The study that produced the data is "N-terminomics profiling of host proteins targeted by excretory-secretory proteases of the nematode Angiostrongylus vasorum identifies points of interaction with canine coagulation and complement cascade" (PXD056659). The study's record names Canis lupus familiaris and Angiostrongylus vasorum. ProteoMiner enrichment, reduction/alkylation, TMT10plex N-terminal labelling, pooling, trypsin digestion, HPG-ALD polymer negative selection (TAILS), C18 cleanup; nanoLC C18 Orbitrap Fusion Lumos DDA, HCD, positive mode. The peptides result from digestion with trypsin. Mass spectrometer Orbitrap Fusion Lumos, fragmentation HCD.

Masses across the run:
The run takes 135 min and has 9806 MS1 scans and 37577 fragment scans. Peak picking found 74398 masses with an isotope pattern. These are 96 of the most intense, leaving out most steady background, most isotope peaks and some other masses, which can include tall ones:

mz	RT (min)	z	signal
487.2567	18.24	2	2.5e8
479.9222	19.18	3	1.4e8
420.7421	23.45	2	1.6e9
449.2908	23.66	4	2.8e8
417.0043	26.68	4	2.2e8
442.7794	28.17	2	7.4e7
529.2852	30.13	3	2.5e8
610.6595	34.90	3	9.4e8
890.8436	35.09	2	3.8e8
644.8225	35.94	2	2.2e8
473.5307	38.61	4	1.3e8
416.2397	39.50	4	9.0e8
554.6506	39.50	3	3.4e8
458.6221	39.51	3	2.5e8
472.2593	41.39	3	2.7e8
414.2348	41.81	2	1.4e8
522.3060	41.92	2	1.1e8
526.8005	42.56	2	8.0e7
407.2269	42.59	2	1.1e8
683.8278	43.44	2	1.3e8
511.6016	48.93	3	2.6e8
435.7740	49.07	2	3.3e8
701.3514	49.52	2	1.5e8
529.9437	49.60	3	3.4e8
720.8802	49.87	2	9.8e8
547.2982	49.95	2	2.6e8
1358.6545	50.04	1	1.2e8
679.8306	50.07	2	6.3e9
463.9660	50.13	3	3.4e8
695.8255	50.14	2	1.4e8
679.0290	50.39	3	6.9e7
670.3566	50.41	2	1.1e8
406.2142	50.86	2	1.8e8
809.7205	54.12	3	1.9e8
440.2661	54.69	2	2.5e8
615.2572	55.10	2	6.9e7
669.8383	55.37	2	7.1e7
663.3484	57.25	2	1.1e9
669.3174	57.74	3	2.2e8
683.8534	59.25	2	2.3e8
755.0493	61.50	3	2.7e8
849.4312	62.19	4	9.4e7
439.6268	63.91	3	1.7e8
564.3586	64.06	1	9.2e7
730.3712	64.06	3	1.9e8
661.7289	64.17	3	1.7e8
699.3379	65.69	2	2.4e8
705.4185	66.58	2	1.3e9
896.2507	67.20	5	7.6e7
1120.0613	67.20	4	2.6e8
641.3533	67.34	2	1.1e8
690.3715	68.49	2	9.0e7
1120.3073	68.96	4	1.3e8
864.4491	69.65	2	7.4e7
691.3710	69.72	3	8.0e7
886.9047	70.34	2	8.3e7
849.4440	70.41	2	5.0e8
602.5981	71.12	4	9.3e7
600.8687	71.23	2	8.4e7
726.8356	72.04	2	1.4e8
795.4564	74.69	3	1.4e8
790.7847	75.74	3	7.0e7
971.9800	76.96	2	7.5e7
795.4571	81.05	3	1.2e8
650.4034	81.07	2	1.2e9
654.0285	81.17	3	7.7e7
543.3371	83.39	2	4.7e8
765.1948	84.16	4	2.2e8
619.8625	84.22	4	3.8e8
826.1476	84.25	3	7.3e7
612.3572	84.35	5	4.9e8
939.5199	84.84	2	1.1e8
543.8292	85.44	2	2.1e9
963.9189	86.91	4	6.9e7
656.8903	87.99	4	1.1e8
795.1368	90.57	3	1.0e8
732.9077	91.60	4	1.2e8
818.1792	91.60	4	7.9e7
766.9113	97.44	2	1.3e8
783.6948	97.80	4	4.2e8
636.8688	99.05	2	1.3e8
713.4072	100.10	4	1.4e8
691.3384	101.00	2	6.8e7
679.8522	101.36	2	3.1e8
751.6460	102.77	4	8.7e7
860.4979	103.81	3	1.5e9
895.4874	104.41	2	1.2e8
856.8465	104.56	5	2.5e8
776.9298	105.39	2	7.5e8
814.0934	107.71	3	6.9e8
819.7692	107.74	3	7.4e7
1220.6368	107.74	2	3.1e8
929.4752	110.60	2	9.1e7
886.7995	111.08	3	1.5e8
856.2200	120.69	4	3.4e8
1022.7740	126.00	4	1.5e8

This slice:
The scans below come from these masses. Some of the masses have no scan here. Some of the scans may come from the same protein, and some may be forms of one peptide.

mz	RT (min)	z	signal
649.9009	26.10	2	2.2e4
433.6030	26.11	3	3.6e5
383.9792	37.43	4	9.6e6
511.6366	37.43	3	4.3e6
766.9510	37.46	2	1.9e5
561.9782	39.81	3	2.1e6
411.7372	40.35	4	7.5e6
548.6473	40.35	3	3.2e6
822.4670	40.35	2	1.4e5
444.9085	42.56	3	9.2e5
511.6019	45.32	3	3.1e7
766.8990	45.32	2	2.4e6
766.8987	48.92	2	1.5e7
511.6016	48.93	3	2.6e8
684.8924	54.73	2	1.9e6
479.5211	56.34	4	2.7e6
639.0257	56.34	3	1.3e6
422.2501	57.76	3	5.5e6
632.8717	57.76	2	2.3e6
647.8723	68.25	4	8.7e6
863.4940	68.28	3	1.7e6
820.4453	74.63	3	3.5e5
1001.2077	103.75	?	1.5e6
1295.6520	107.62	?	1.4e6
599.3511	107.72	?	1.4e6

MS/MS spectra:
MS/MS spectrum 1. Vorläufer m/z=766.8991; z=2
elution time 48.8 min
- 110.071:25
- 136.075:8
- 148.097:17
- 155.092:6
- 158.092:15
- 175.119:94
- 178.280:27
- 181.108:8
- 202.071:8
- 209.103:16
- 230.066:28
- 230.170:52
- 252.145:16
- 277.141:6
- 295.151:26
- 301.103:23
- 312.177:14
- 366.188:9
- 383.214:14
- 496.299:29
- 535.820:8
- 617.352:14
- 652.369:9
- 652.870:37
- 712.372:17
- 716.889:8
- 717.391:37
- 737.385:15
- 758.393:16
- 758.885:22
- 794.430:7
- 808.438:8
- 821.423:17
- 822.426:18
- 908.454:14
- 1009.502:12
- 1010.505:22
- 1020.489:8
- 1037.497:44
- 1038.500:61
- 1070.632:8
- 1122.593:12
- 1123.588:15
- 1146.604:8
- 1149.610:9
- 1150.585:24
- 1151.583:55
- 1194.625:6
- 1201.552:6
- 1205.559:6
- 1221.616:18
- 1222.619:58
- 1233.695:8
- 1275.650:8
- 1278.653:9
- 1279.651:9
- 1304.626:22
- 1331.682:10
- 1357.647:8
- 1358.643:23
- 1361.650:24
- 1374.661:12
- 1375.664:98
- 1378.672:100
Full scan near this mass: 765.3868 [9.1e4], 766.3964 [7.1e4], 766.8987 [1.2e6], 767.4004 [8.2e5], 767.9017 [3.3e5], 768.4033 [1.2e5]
Suggested sequence: (tmt)-EAYK(succ)SEIAHR 90%
Peak identities: H immonium 110.071; Y immonium 136.075; y1-NH3 158.092; y1 175.119; tag ion 230.170; y2-NH3 295.151; y2 312.177; y3-NH3 366.188; y3 383.214; y4 496.299; y6 712.372; b4 821.423; b5 908.454; a6 1009.502; b6 1037.497; a7 1122.593; a7 M+1 1123.588; b7 1150.585; b8 1221.616

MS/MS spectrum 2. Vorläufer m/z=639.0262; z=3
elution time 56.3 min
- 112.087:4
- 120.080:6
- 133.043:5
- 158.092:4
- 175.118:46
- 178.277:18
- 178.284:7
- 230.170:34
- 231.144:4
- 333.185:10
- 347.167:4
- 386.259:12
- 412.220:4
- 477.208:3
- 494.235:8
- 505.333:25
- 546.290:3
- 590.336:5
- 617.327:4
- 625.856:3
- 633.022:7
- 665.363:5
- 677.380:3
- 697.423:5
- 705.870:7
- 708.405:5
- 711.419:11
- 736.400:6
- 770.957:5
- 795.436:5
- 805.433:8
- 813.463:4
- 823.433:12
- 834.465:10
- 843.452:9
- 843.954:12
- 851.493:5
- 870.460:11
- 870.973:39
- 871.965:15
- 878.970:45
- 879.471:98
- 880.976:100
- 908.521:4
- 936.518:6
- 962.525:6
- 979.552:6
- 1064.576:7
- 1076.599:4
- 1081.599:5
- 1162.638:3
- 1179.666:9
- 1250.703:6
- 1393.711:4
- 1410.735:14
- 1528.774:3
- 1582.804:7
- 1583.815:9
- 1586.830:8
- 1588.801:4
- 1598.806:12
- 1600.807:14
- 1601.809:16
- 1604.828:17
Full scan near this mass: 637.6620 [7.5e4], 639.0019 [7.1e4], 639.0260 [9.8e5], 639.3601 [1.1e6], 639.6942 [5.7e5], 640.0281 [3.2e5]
Suggested sequence: FK(tmt)C(cam)ASLQK(tmt)FGDR 99%
Peak identities: R-NH3 immonium 112.087; F immonium 120.080; C(cam) immonium 133.043; y1-NH3 158.092; y1 175.118; tag ion 230.170; b3^2+ 333.185; y3 347.167; b5^2+ 412.220; y4-NH3 477.208; y4 494.235; b2 505.333; y8^2+ 590.336; y9^2+ 625.856; parent-H2O^3+ 633.022; b3 665.363; K(tmt)FGD internal 677.380; y10^2+ 705.870; a4 708.405; b8^2+ 711.419; b4 736.400; a5 795.436; b10^2+ 813.463; b5 823.433; y5-NH3 834.465; y5 851.493; b11^2+ 870.973; a6 908.521; b6 936.518; y6-NH3 962.525; y6 979.552; b7 1064.576; y8-NH3 1162.638; y8 1179.666; y9 1250.703; y10-NH3 1393.711; y10 1410.735

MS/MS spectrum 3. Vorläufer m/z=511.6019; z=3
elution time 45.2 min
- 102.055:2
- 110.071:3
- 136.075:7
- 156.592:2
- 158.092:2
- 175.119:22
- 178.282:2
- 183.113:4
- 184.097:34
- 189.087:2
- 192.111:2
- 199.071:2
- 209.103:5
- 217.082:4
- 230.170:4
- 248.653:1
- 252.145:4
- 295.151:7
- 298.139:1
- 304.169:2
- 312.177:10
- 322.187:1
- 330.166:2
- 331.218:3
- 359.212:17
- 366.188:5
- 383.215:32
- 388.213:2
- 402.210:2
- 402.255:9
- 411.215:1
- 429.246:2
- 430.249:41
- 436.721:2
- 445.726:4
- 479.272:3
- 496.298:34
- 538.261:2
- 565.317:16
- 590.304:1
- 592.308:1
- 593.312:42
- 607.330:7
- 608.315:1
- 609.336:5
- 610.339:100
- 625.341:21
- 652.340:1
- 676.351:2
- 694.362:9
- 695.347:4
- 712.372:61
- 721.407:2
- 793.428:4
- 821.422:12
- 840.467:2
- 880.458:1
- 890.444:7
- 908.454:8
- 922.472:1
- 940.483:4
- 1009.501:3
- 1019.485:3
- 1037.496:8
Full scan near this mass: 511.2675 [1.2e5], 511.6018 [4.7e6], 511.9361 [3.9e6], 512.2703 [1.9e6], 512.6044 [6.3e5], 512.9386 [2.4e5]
The same neutral mass as scan 1, at another charge, but 4 min earlier. Recurring here: scan 1's b4, b5, b6, y1, y2, y3, y4 and y6.
Suggested sequence: (tmt)-EAYK(succ)SEIAHR 90%
Peak identities: E immonium 102.055; H immonium 110.071; Y immonium 136.075; y2^2+ 156.592; y1-NH3 158.092; y1 175.119; SE-CO internal 189.087; y3^2+ 192.111; SE-H2O internal 199.071; AH internal 209.103; SE internal 217.082; tag ion 230.170; y4^2+ 248.653; y2-NH3 295.151; y5-H2O^2+ 304.169; y2 312.177; IAH internal 322.187; SEI internal 330.166; a1 331.218; b1 359.212; y3-NH3 366.188; y3 383.215; b4-H2O^2+ 402.210; a2 402.255; b4^2+ 411.215; b2 430.249; b5-H2O^2+ 445.726; y4-NH3 479.272; y4 496.298; a3 565.317; b3 593.312; y5-H2O 607.330; y5-NH3 608.315; y5 625.341; y6-H2O 694.362; y6-NH3 695.347; y6 712.372; a4 793.428; b4 821.422; a5 880.458; b5-H2O 890.444; b5 908.454; y7-H2O 922.472; y7 940.483; a6 1009.501; b6-H2O 1019.485; b6 1037.496

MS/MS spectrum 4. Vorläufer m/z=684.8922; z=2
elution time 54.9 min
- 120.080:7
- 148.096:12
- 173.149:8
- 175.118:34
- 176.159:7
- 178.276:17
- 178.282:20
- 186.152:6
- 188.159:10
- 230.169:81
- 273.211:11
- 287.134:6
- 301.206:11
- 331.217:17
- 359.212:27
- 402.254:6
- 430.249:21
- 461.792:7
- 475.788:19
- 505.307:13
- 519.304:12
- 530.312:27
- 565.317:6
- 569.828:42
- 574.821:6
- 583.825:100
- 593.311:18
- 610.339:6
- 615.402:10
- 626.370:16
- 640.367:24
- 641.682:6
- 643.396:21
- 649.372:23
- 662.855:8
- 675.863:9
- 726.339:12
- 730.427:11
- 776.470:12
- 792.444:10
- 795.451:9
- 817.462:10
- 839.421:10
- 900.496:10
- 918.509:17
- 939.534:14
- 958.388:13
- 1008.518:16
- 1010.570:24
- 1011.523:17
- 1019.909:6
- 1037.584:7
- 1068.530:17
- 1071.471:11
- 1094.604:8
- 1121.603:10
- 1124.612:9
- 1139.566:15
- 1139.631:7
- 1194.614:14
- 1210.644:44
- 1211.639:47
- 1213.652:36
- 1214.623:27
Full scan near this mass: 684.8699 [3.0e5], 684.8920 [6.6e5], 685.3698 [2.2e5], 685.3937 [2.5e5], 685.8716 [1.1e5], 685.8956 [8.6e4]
Relative to scan 3, this peptide measures about 164.01 Da lighter. Recurring here: scan 3's b1, b2 and b3. Moved by the same mass: scan 3's y7 to 776.470 (y5 here).
Suggested sequence: (tmt)-EAYK(tmt)SEIA 99%
Peak identities: tag ion 230.169; a1 331.217; b1 359.212; a2 402.254; b2 430.249; b4^2+ 475.788; b5^2+ 519.304; a3 565.317; b6-H2O^2+ 574.821; b6^2+ 583.825; b3 593.311; b7^2+ 640.367; y5 776.470; y6 939.534; y7 1010.570

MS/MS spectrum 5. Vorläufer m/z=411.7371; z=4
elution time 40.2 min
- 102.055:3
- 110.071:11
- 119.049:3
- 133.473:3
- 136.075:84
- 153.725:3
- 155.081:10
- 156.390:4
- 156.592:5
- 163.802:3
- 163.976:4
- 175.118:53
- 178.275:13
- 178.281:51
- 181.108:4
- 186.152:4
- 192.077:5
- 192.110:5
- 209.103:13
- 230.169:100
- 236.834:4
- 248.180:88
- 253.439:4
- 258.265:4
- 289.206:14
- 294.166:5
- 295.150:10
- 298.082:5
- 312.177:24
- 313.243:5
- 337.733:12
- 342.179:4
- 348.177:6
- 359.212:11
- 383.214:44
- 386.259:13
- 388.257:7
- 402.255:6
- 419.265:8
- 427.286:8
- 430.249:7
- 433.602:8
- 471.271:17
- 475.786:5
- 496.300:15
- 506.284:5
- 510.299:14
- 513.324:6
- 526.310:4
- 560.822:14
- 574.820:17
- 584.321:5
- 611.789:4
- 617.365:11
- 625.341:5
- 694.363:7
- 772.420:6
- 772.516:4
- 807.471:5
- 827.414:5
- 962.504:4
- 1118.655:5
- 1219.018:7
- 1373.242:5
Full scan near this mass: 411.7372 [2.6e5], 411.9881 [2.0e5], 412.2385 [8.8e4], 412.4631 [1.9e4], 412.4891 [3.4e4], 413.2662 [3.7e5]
Against scan 3, this peptide measures about 111.14 Da heavier. Recurring here: scan 3's b2, y1, y2, y2^2+, y3, y3^2+, y4 and y5.
Suggested sequence: (tmt)-EAYK(tmt)S(-h2o)EIAHR 90%
Peak identities: E immonium 102.055; H immonium 110.071; Y immonium 136.075; y2^2+ 156.592; y1 175.118; y3^2+ 192.110; tag ion 230.169; y2-H2O 294.166; y2-NH3 295.150; y2 312.177; b1 359.212; y3 383.214; a2 402.255; b2 430.249; b4^2+ 475.786; y4 496.300; b5^2+ 510.299; y7^2+ 526.310; b6^2+ 574.820; y5 625.341; y6 694.363

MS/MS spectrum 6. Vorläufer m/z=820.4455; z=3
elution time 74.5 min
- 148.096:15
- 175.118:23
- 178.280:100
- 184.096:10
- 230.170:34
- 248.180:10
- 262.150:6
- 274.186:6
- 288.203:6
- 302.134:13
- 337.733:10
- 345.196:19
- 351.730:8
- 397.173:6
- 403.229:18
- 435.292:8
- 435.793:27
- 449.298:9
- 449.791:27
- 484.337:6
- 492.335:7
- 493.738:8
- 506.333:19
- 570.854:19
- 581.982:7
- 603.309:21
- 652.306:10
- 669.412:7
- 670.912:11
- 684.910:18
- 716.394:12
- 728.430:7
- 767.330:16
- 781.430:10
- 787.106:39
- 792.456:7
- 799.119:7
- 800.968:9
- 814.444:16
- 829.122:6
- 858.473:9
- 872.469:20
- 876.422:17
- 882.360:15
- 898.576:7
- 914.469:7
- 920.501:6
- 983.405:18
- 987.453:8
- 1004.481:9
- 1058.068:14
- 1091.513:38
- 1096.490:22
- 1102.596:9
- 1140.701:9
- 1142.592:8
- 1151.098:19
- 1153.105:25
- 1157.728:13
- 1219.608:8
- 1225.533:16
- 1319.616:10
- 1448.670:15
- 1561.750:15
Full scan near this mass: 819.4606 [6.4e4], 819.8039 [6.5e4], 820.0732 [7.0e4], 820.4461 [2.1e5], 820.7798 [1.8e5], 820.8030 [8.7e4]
Suggested sequence: (tmt)-DK(tmt)PVLEK(succ)SQC(cam)LAEVER 90%
Peak identities: y1 175.118; tag ion 230.170; b1 345.196; b2^2+ 351.730; y3 403.229; b4^2+ 449.791; y8-H2O^2+ 493.738; b5^2+ 506.333; b6^2+ 570.854; y5 603.309; b7^2+ 684.910; y6 716.394; b8^2+ 728.430; b9^2+ 792.456; parent-H2O^3+ 814.444; b10^2+ 872.469; y7 876.422; b4 898.576; b11-NH3^2+ 920.501; y8-NH3 987.453; y8 1004.481; y15^2+ 1058.068; y9 1091.513; b6 1140.701; y10 1319.616; y11 1448.670; y12 1561.750

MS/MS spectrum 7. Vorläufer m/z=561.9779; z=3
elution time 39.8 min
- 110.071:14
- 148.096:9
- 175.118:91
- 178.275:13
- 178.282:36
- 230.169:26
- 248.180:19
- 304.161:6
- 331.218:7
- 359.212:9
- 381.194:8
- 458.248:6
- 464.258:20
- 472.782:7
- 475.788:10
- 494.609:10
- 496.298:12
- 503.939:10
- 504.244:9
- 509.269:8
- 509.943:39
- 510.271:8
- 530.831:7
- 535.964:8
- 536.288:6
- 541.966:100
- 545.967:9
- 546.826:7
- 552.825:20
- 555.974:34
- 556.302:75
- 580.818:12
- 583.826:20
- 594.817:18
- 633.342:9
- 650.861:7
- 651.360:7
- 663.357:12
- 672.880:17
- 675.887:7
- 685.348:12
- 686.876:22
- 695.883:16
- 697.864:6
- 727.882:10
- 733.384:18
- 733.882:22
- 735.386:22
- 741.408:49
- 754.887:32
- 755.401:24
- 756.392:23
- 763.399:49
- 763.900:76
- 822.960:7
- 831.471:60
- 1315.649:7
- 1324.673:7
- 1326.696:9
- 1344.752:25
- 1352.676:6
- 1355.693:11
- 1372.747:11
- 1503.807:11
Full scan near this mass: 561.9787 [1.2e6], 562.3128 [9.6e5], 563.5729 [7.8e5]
Relative to scan 5, this peptide measures about 39.99 Da heavier. Shared peaks include that scan's b1, b4^2+, y1 and y4. Moved by the same mass, divided by the ion's charge: that scan's b6^2+ to 594.817.
Suggested sequence: (tmt)-EAYK(tmt)SEIAHR with a sodium ion in place of a proton (+21.982 Da) (unlocalised) 90%
Peak identities: H immonium 110.071; y1 175.118; tag ion 230.169; a1 331.218; b1 359.212; b4^2+ 475.788; y4 496.298; parent-H2O^3+ 555.974; parent-NH3^3+ 556.302; b6^2+ 594.817; b7^2+ 651.360; y9^2+ 663.357; b8^2+ 686.876; b9^2+ 755.401; a8 1344.752; b8 1372.747

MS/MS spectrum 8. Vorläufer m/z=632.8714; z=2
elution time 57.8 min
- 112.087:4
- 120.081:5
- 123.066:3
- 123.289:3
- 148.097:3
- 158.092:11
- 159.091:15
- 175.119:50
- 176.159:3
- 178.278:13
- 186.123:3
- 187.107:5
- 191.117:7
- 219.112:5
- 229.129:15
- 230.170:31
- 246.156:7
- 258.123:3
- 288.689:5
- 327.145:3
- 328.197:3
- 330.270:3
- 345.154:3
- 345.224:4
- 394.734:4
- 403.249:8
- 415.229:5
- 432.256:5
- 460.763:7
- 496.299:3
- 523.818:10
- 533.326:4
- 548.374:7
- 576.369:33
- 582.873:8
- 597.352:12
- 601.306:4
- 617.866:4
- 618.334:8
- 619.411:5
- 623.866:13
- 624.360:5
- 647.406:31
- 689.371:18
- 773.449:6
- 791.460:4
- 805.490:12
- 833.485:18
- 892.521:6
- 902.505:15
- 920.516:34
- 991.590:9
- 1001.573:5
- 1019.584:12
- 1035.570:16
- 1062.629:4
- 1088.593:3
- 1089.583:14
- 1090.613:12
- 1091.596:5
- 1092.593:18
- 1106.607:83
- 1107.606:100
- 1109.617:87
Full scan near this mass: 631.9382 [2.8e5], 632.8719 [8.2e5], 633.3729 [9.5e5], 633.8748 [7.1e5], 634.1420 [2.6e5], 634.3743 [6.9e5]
Suggested sequence: AFK(tmt)AWSVAR 99%
Peak identities: R-NH3 immonium 112.087; F immonium 120.081; y1-NH3 158.092; W immonium 159.091; y1 175.119; SV internal 187.107; a2 191.117; b2 219.112; y2-NH3 229.129; tag ion 230.170; y2 246.156; AW internal 258.123; AWS-H2O internal 327.145; y3-NH3 328.197; AWS internal 345.154; y3 345.224; y4-NH3 415.229; y4 432.256; b6^2+ 460.763; y7^2+ 523.818; a3 548.374; b3 576.369; y8^2+ 597.352; y5-NH3 601.306; y5 618.334; a4 619.411; parent-H2O^2+ 623.866; parent-NH3^2+ 624.360; b4 647.406; y6 689.371; a5 805.490; b5 833.485; a6 892.521; b6-H2O 902.505; b6 920.516; a7 991.590; b7-H2O 1001.573; b7 1019.584; a8 1062.629; b8 1090.613

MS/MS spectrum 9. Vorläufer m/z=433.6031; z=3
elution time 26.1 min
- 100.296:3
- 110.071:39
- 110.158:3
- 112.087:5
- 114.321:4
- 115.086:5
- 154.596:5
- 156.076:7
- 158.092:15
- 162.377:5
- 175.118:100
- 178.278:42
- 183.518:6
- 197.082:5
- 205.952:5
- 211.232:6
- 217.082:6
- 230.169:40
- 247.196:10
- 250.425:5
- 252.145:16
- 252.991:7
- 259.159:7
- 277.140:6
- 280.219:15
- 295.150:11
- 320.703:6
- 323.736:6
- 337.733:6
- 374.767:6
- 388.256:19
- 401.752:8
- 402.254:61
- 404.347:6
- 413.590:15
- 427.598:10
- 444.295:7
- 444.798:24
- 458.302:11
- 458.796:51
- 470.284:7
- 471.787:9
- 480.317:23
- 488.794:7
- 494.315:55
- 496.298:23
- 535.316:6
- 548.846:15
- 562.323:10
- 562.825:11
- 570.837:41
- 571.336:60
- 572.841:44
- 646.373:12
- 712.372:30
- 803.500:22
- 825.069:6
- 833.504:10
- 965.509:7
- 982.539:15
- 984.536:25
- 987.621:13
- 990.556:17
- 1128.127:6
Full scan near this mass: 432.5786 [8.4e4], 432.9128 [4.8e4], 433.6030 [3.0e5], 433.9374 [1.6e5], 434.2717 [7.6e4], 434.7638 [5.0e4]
Compared with scan 1, the neutral mass is about 234.00 Da lighter. The peaks in common include scan 1's y1, y4 and y6. Shifted by that mass: scan 1's b6 to 803.500 (b3 here), b8 to 987.621 (b5 here).
Suggested sequence: (tmt)-K(tmt)SEIAHR 98%
Peak identities: H immonium 110.071; R-NH3 immonium 112.087; y1-NH3 158.092; y1 175.118; tag ion 230.169; y2-NH3 295.150; b2^2+ 337.733; b3^2+ 402.254; parent-H2O^3+ 427.598; b4^2+ 458.796; b5^2+ 494.315; y4 496.298; y6 712.372; b3 803.500; b5 987.621

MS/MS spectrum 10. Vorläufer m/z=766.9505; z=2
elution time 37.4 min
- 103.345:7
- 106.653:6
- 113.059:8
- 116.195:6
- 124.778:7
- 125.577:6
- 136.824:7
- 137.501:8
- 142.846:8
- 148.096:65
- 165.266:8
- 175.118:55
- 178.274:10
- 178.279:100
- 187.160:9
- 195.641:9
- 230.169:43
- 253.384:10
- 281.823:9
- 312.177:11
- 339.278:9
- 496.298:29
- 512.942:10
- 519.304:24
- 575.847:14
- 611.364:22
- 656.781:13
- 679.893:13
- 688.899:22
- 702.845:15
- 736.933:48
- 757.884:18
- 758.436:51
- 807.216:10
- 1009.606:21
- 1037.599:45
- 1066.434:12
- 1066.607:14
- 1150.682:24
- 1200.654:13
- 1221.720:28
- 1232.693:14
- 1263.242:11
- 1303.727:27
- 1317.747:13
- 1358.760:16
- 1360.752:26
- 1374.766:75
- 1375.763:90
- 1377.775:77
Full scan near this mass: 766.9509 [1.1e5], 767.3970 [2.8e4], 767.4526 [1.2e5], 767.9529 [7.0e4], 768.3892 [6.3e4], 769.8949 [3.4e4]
Compared with scan 9, the neutral mass is about 234.10 Da heavier. The peaks in common include that scan's y1 and y4. Shifted by that mass, divided by the ion's charge: that scan's b3 to 1037.599 (b5 here), b3^2+ to 519.304 (b5^2+ here), b4^2+ to 575.847 (b6^2+ here), b5 to 1221.720 (b7 here), b5^2+ to 611.364 (b7^2+ here).
Suggested sequence: (tmt)-AYK(tmt)SEIAHR 95%
Peak identities: y1 175.118; tag ion 230.169; y2 312.177; y4 496.298; b5^2+ 519.304; b6^2+ 575.847; b7^2+ 611.364; b8^2+ 679.893; parent-NH3^2+ 758.436; a5 1009.606; b5 1037.599; b6 1150.682; b7 1221.720; y8 1232.693

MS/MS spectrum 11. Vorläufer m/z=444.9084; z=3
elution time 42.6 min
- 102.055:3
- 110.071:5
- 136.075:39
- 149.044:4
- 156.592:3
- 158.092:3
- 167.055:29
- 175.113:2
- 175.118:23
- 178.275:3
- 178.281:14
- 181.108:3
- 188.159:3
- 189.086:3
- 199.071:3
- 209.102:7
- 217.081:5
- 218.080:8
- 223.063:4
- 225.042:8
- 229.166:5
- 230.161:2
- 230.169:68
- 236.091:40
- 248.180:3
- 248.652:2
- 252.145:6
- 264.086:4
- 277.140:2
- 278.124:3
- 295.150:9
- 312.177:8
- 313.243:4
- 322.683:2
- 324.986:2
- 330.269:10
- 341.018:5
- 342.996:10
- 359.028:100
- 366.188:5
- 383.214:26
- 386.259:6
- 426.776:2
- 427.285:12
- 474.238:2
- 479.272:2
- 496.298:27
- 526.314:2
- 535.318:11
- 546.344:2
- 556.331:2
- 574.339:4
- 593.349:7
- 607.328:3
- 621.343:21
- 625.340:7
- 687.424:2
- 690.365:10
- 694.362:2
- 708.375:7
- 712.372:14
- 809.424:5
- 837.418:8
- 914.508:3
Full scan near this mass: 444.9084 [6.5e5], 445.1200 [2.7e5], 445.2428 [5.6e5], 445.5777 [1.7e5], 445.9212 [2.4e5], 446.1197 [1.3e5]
Against scan 1, this peptide measures about 200.08 Da lighter. Recurring here: that scan's y1, y2, y3, y4 and y6. Shifted by that mass: that scan's b4 to 621.343 (b2 here), b5 to 708.375 (b3 here), b6 to 837.418 (b4 here).
Suggested sequence: (tmt)-YK(succ)SEIAHR 90%
Peak identities: E immonium 102.055; H immonium 110.071; Y immonium 136.075; y2^2+ 156.592; y1-NH3 158.092; y1 175.118; tag ion 230.169; y4^2+ 248.652; y2-NH3 295.150; y2 312.177; y3-NH3 366.188; y3 383.214; y4-NH3 479.272; y4 496.298; a2 593.349; y5-H2O 607.328; b2 621.343; y5 625.340; b3-H2O 690.365; y6-H2O 694.362; b3 708.375; y6 712.372; a4 809.424; b4 837.418

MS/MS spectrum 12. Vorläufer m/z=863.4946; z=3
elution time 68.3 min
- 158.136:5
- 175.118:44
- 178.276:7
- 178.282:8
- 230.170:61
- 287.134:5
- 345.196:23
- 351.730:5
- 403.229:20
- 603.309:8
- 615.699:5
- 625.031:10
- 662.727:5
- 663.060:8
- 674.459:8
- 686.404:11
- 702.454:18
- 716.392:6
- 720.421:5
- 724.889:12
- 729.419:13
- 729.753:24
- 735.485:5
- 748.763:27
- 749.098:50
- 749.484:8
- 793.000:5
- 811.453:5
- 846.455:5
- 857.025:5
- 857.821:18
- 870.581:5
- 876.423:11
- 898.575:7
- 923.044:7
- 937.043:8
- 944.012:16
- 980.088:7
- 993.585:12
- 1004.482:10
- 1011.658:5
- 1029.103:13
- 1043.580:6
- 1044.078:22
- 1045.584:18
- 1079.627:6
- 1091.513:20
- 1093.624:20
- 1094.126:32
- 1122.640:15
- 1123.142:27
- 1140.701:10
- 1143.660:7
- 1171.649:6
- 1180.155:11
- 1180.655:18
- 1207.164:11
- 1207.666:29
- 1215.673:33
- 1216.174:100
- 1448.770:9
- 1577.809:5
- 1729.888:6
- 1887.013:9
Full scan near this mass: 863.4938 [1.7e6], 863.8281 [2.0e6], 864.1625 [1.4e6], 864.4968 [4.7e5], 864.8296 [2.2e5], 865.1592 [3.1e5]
Against scan 6, this peptide measures about 129.15 Da heavier. Recurring here: that scan's b6, y1, y3, y5, y6, y7, y8 and y9. Moved by the same mass, divided by the ion's charge: scan 6's b7^2+ to 749.484, b8^2+ to 793.000, b9^2+ to 857.025, b10^2+ to 937.043, y10 to 1448.770.
Suggested sequence: (tmt)-DK(tmt)PVLEK(tmt)SQC(cam)LAEVER 99%
Peak identities: y1 175.118; tag ion 230.170; y2-NH3 287.134; b1 345.196; b2^2+ 351.730; y3 403.229; y5 603.309; a2 674.459; b2 702.454; y6 716.392; y10^2+ 724.889; y15^3+ 748.763; y15^3+ M+1 749.098; b7^2+ 749.484; b8^2+ 793.000; b9^2+ 857.025; parent-NH3^3+ 857.821; a4 870.581; y7 876.423; b4 898.575; b10^2+ 937.043; y14^2+ 944.012; b11^2+ 993.585; y8 1004.482; b5 1011.658; b12^2+ 1029.103; y9 1091.513; b13^2+ 1093.624; b13^2+ M+1 1094.126; y15^2+ 1122.640; y15^2+ M+1 1123.142; b6 1140.701; y10 1448.770; y11 1577.809; y14 1887.013

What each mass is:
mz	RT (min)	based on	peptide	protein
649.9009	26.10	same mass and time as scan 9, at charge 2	(tmt)-K(tmt)SEIAHR	ALB
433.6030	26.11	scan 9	(tmt)-K(tmt)SEIAHR	ALB
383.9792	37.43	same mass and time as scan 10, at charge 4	(tmt)-AYK(tmt)SEIAHR	ALB
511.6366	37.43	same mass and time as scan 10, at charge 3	(tmt)-AYK(tmt)SEIAHR	ALB
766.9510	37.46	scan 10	(tmt)-AYK(tmt)SEIAHR	ALB
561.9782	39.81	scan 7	(tmt)-EAYK(tmt)SEIAHR with a sodium ion in place of a proton (+21.982 Da) (unlocalised)	ALB
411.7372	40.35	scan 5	(tmt)-EAYK(tmt)S(-h2o)EIAHR	ALB
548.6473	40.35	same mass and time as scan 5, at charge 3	(tmt)-EAYK(tmt)S(-h2o)EIAHR	ALB
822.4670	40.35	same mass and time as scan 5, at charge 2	(tmt)-EAYK(tmt)S(-h2o)EIAHR	ALB
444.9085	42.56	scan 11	(tmt)-YK(succ)SEIAHR	ALB
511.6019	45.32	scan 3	(tmt)-EAYK(succ)SEIAHR	ALB
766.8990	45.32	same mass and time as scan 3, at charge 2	(tmt)-EAYK(succ)SEIAHR	ALB
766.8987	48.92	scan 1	(tmt)-EAYK(succ)SEIAHR	ALB
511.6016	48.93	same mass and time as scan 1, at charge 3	(tmt)-EAYK(succ)SEIAHR	ALB
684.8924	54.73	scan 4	(tmt)-EAYK(tmt)SEIA	ALB
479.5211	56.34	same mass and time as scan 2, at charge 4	FK(tmt)C(cam)ASLQK(tmt)FGDR	ALB
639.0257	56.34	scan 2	FK(tmt)C(cam)ASLQK(tmt)FGDR	ALB
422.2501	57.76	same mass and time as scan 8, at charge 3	AFK(tmt)AWSVAR	ALB
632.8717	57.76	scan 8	AFK(tmt)AWSVAR	ALB
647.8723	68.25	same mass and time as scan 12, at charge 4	(tmt)-DK(tmt)PVLEK(tmt)SQC(cam)LAEVER	ALB
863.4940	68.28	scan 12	(tmt)-DK(tmt)PVLEK(tmt)SQC(cam)LAEVER	ALB
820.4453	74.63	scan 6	(tmt)-DK(tmt)PVLEK(succ)SQC(cam)LAEVER	ALB
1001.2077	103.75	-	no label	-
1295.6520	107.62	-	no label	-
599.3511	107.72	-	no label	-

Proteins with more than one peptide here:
- Scans 1, 2, 3, 4, 5, 6, 7, 8, 9, 10, 11 and 12: 8 peptides of Albumin (ALB, P49822, Canis lupus). These scans cover residues 25-34, 222-242 and 304-319 of its 608 residues.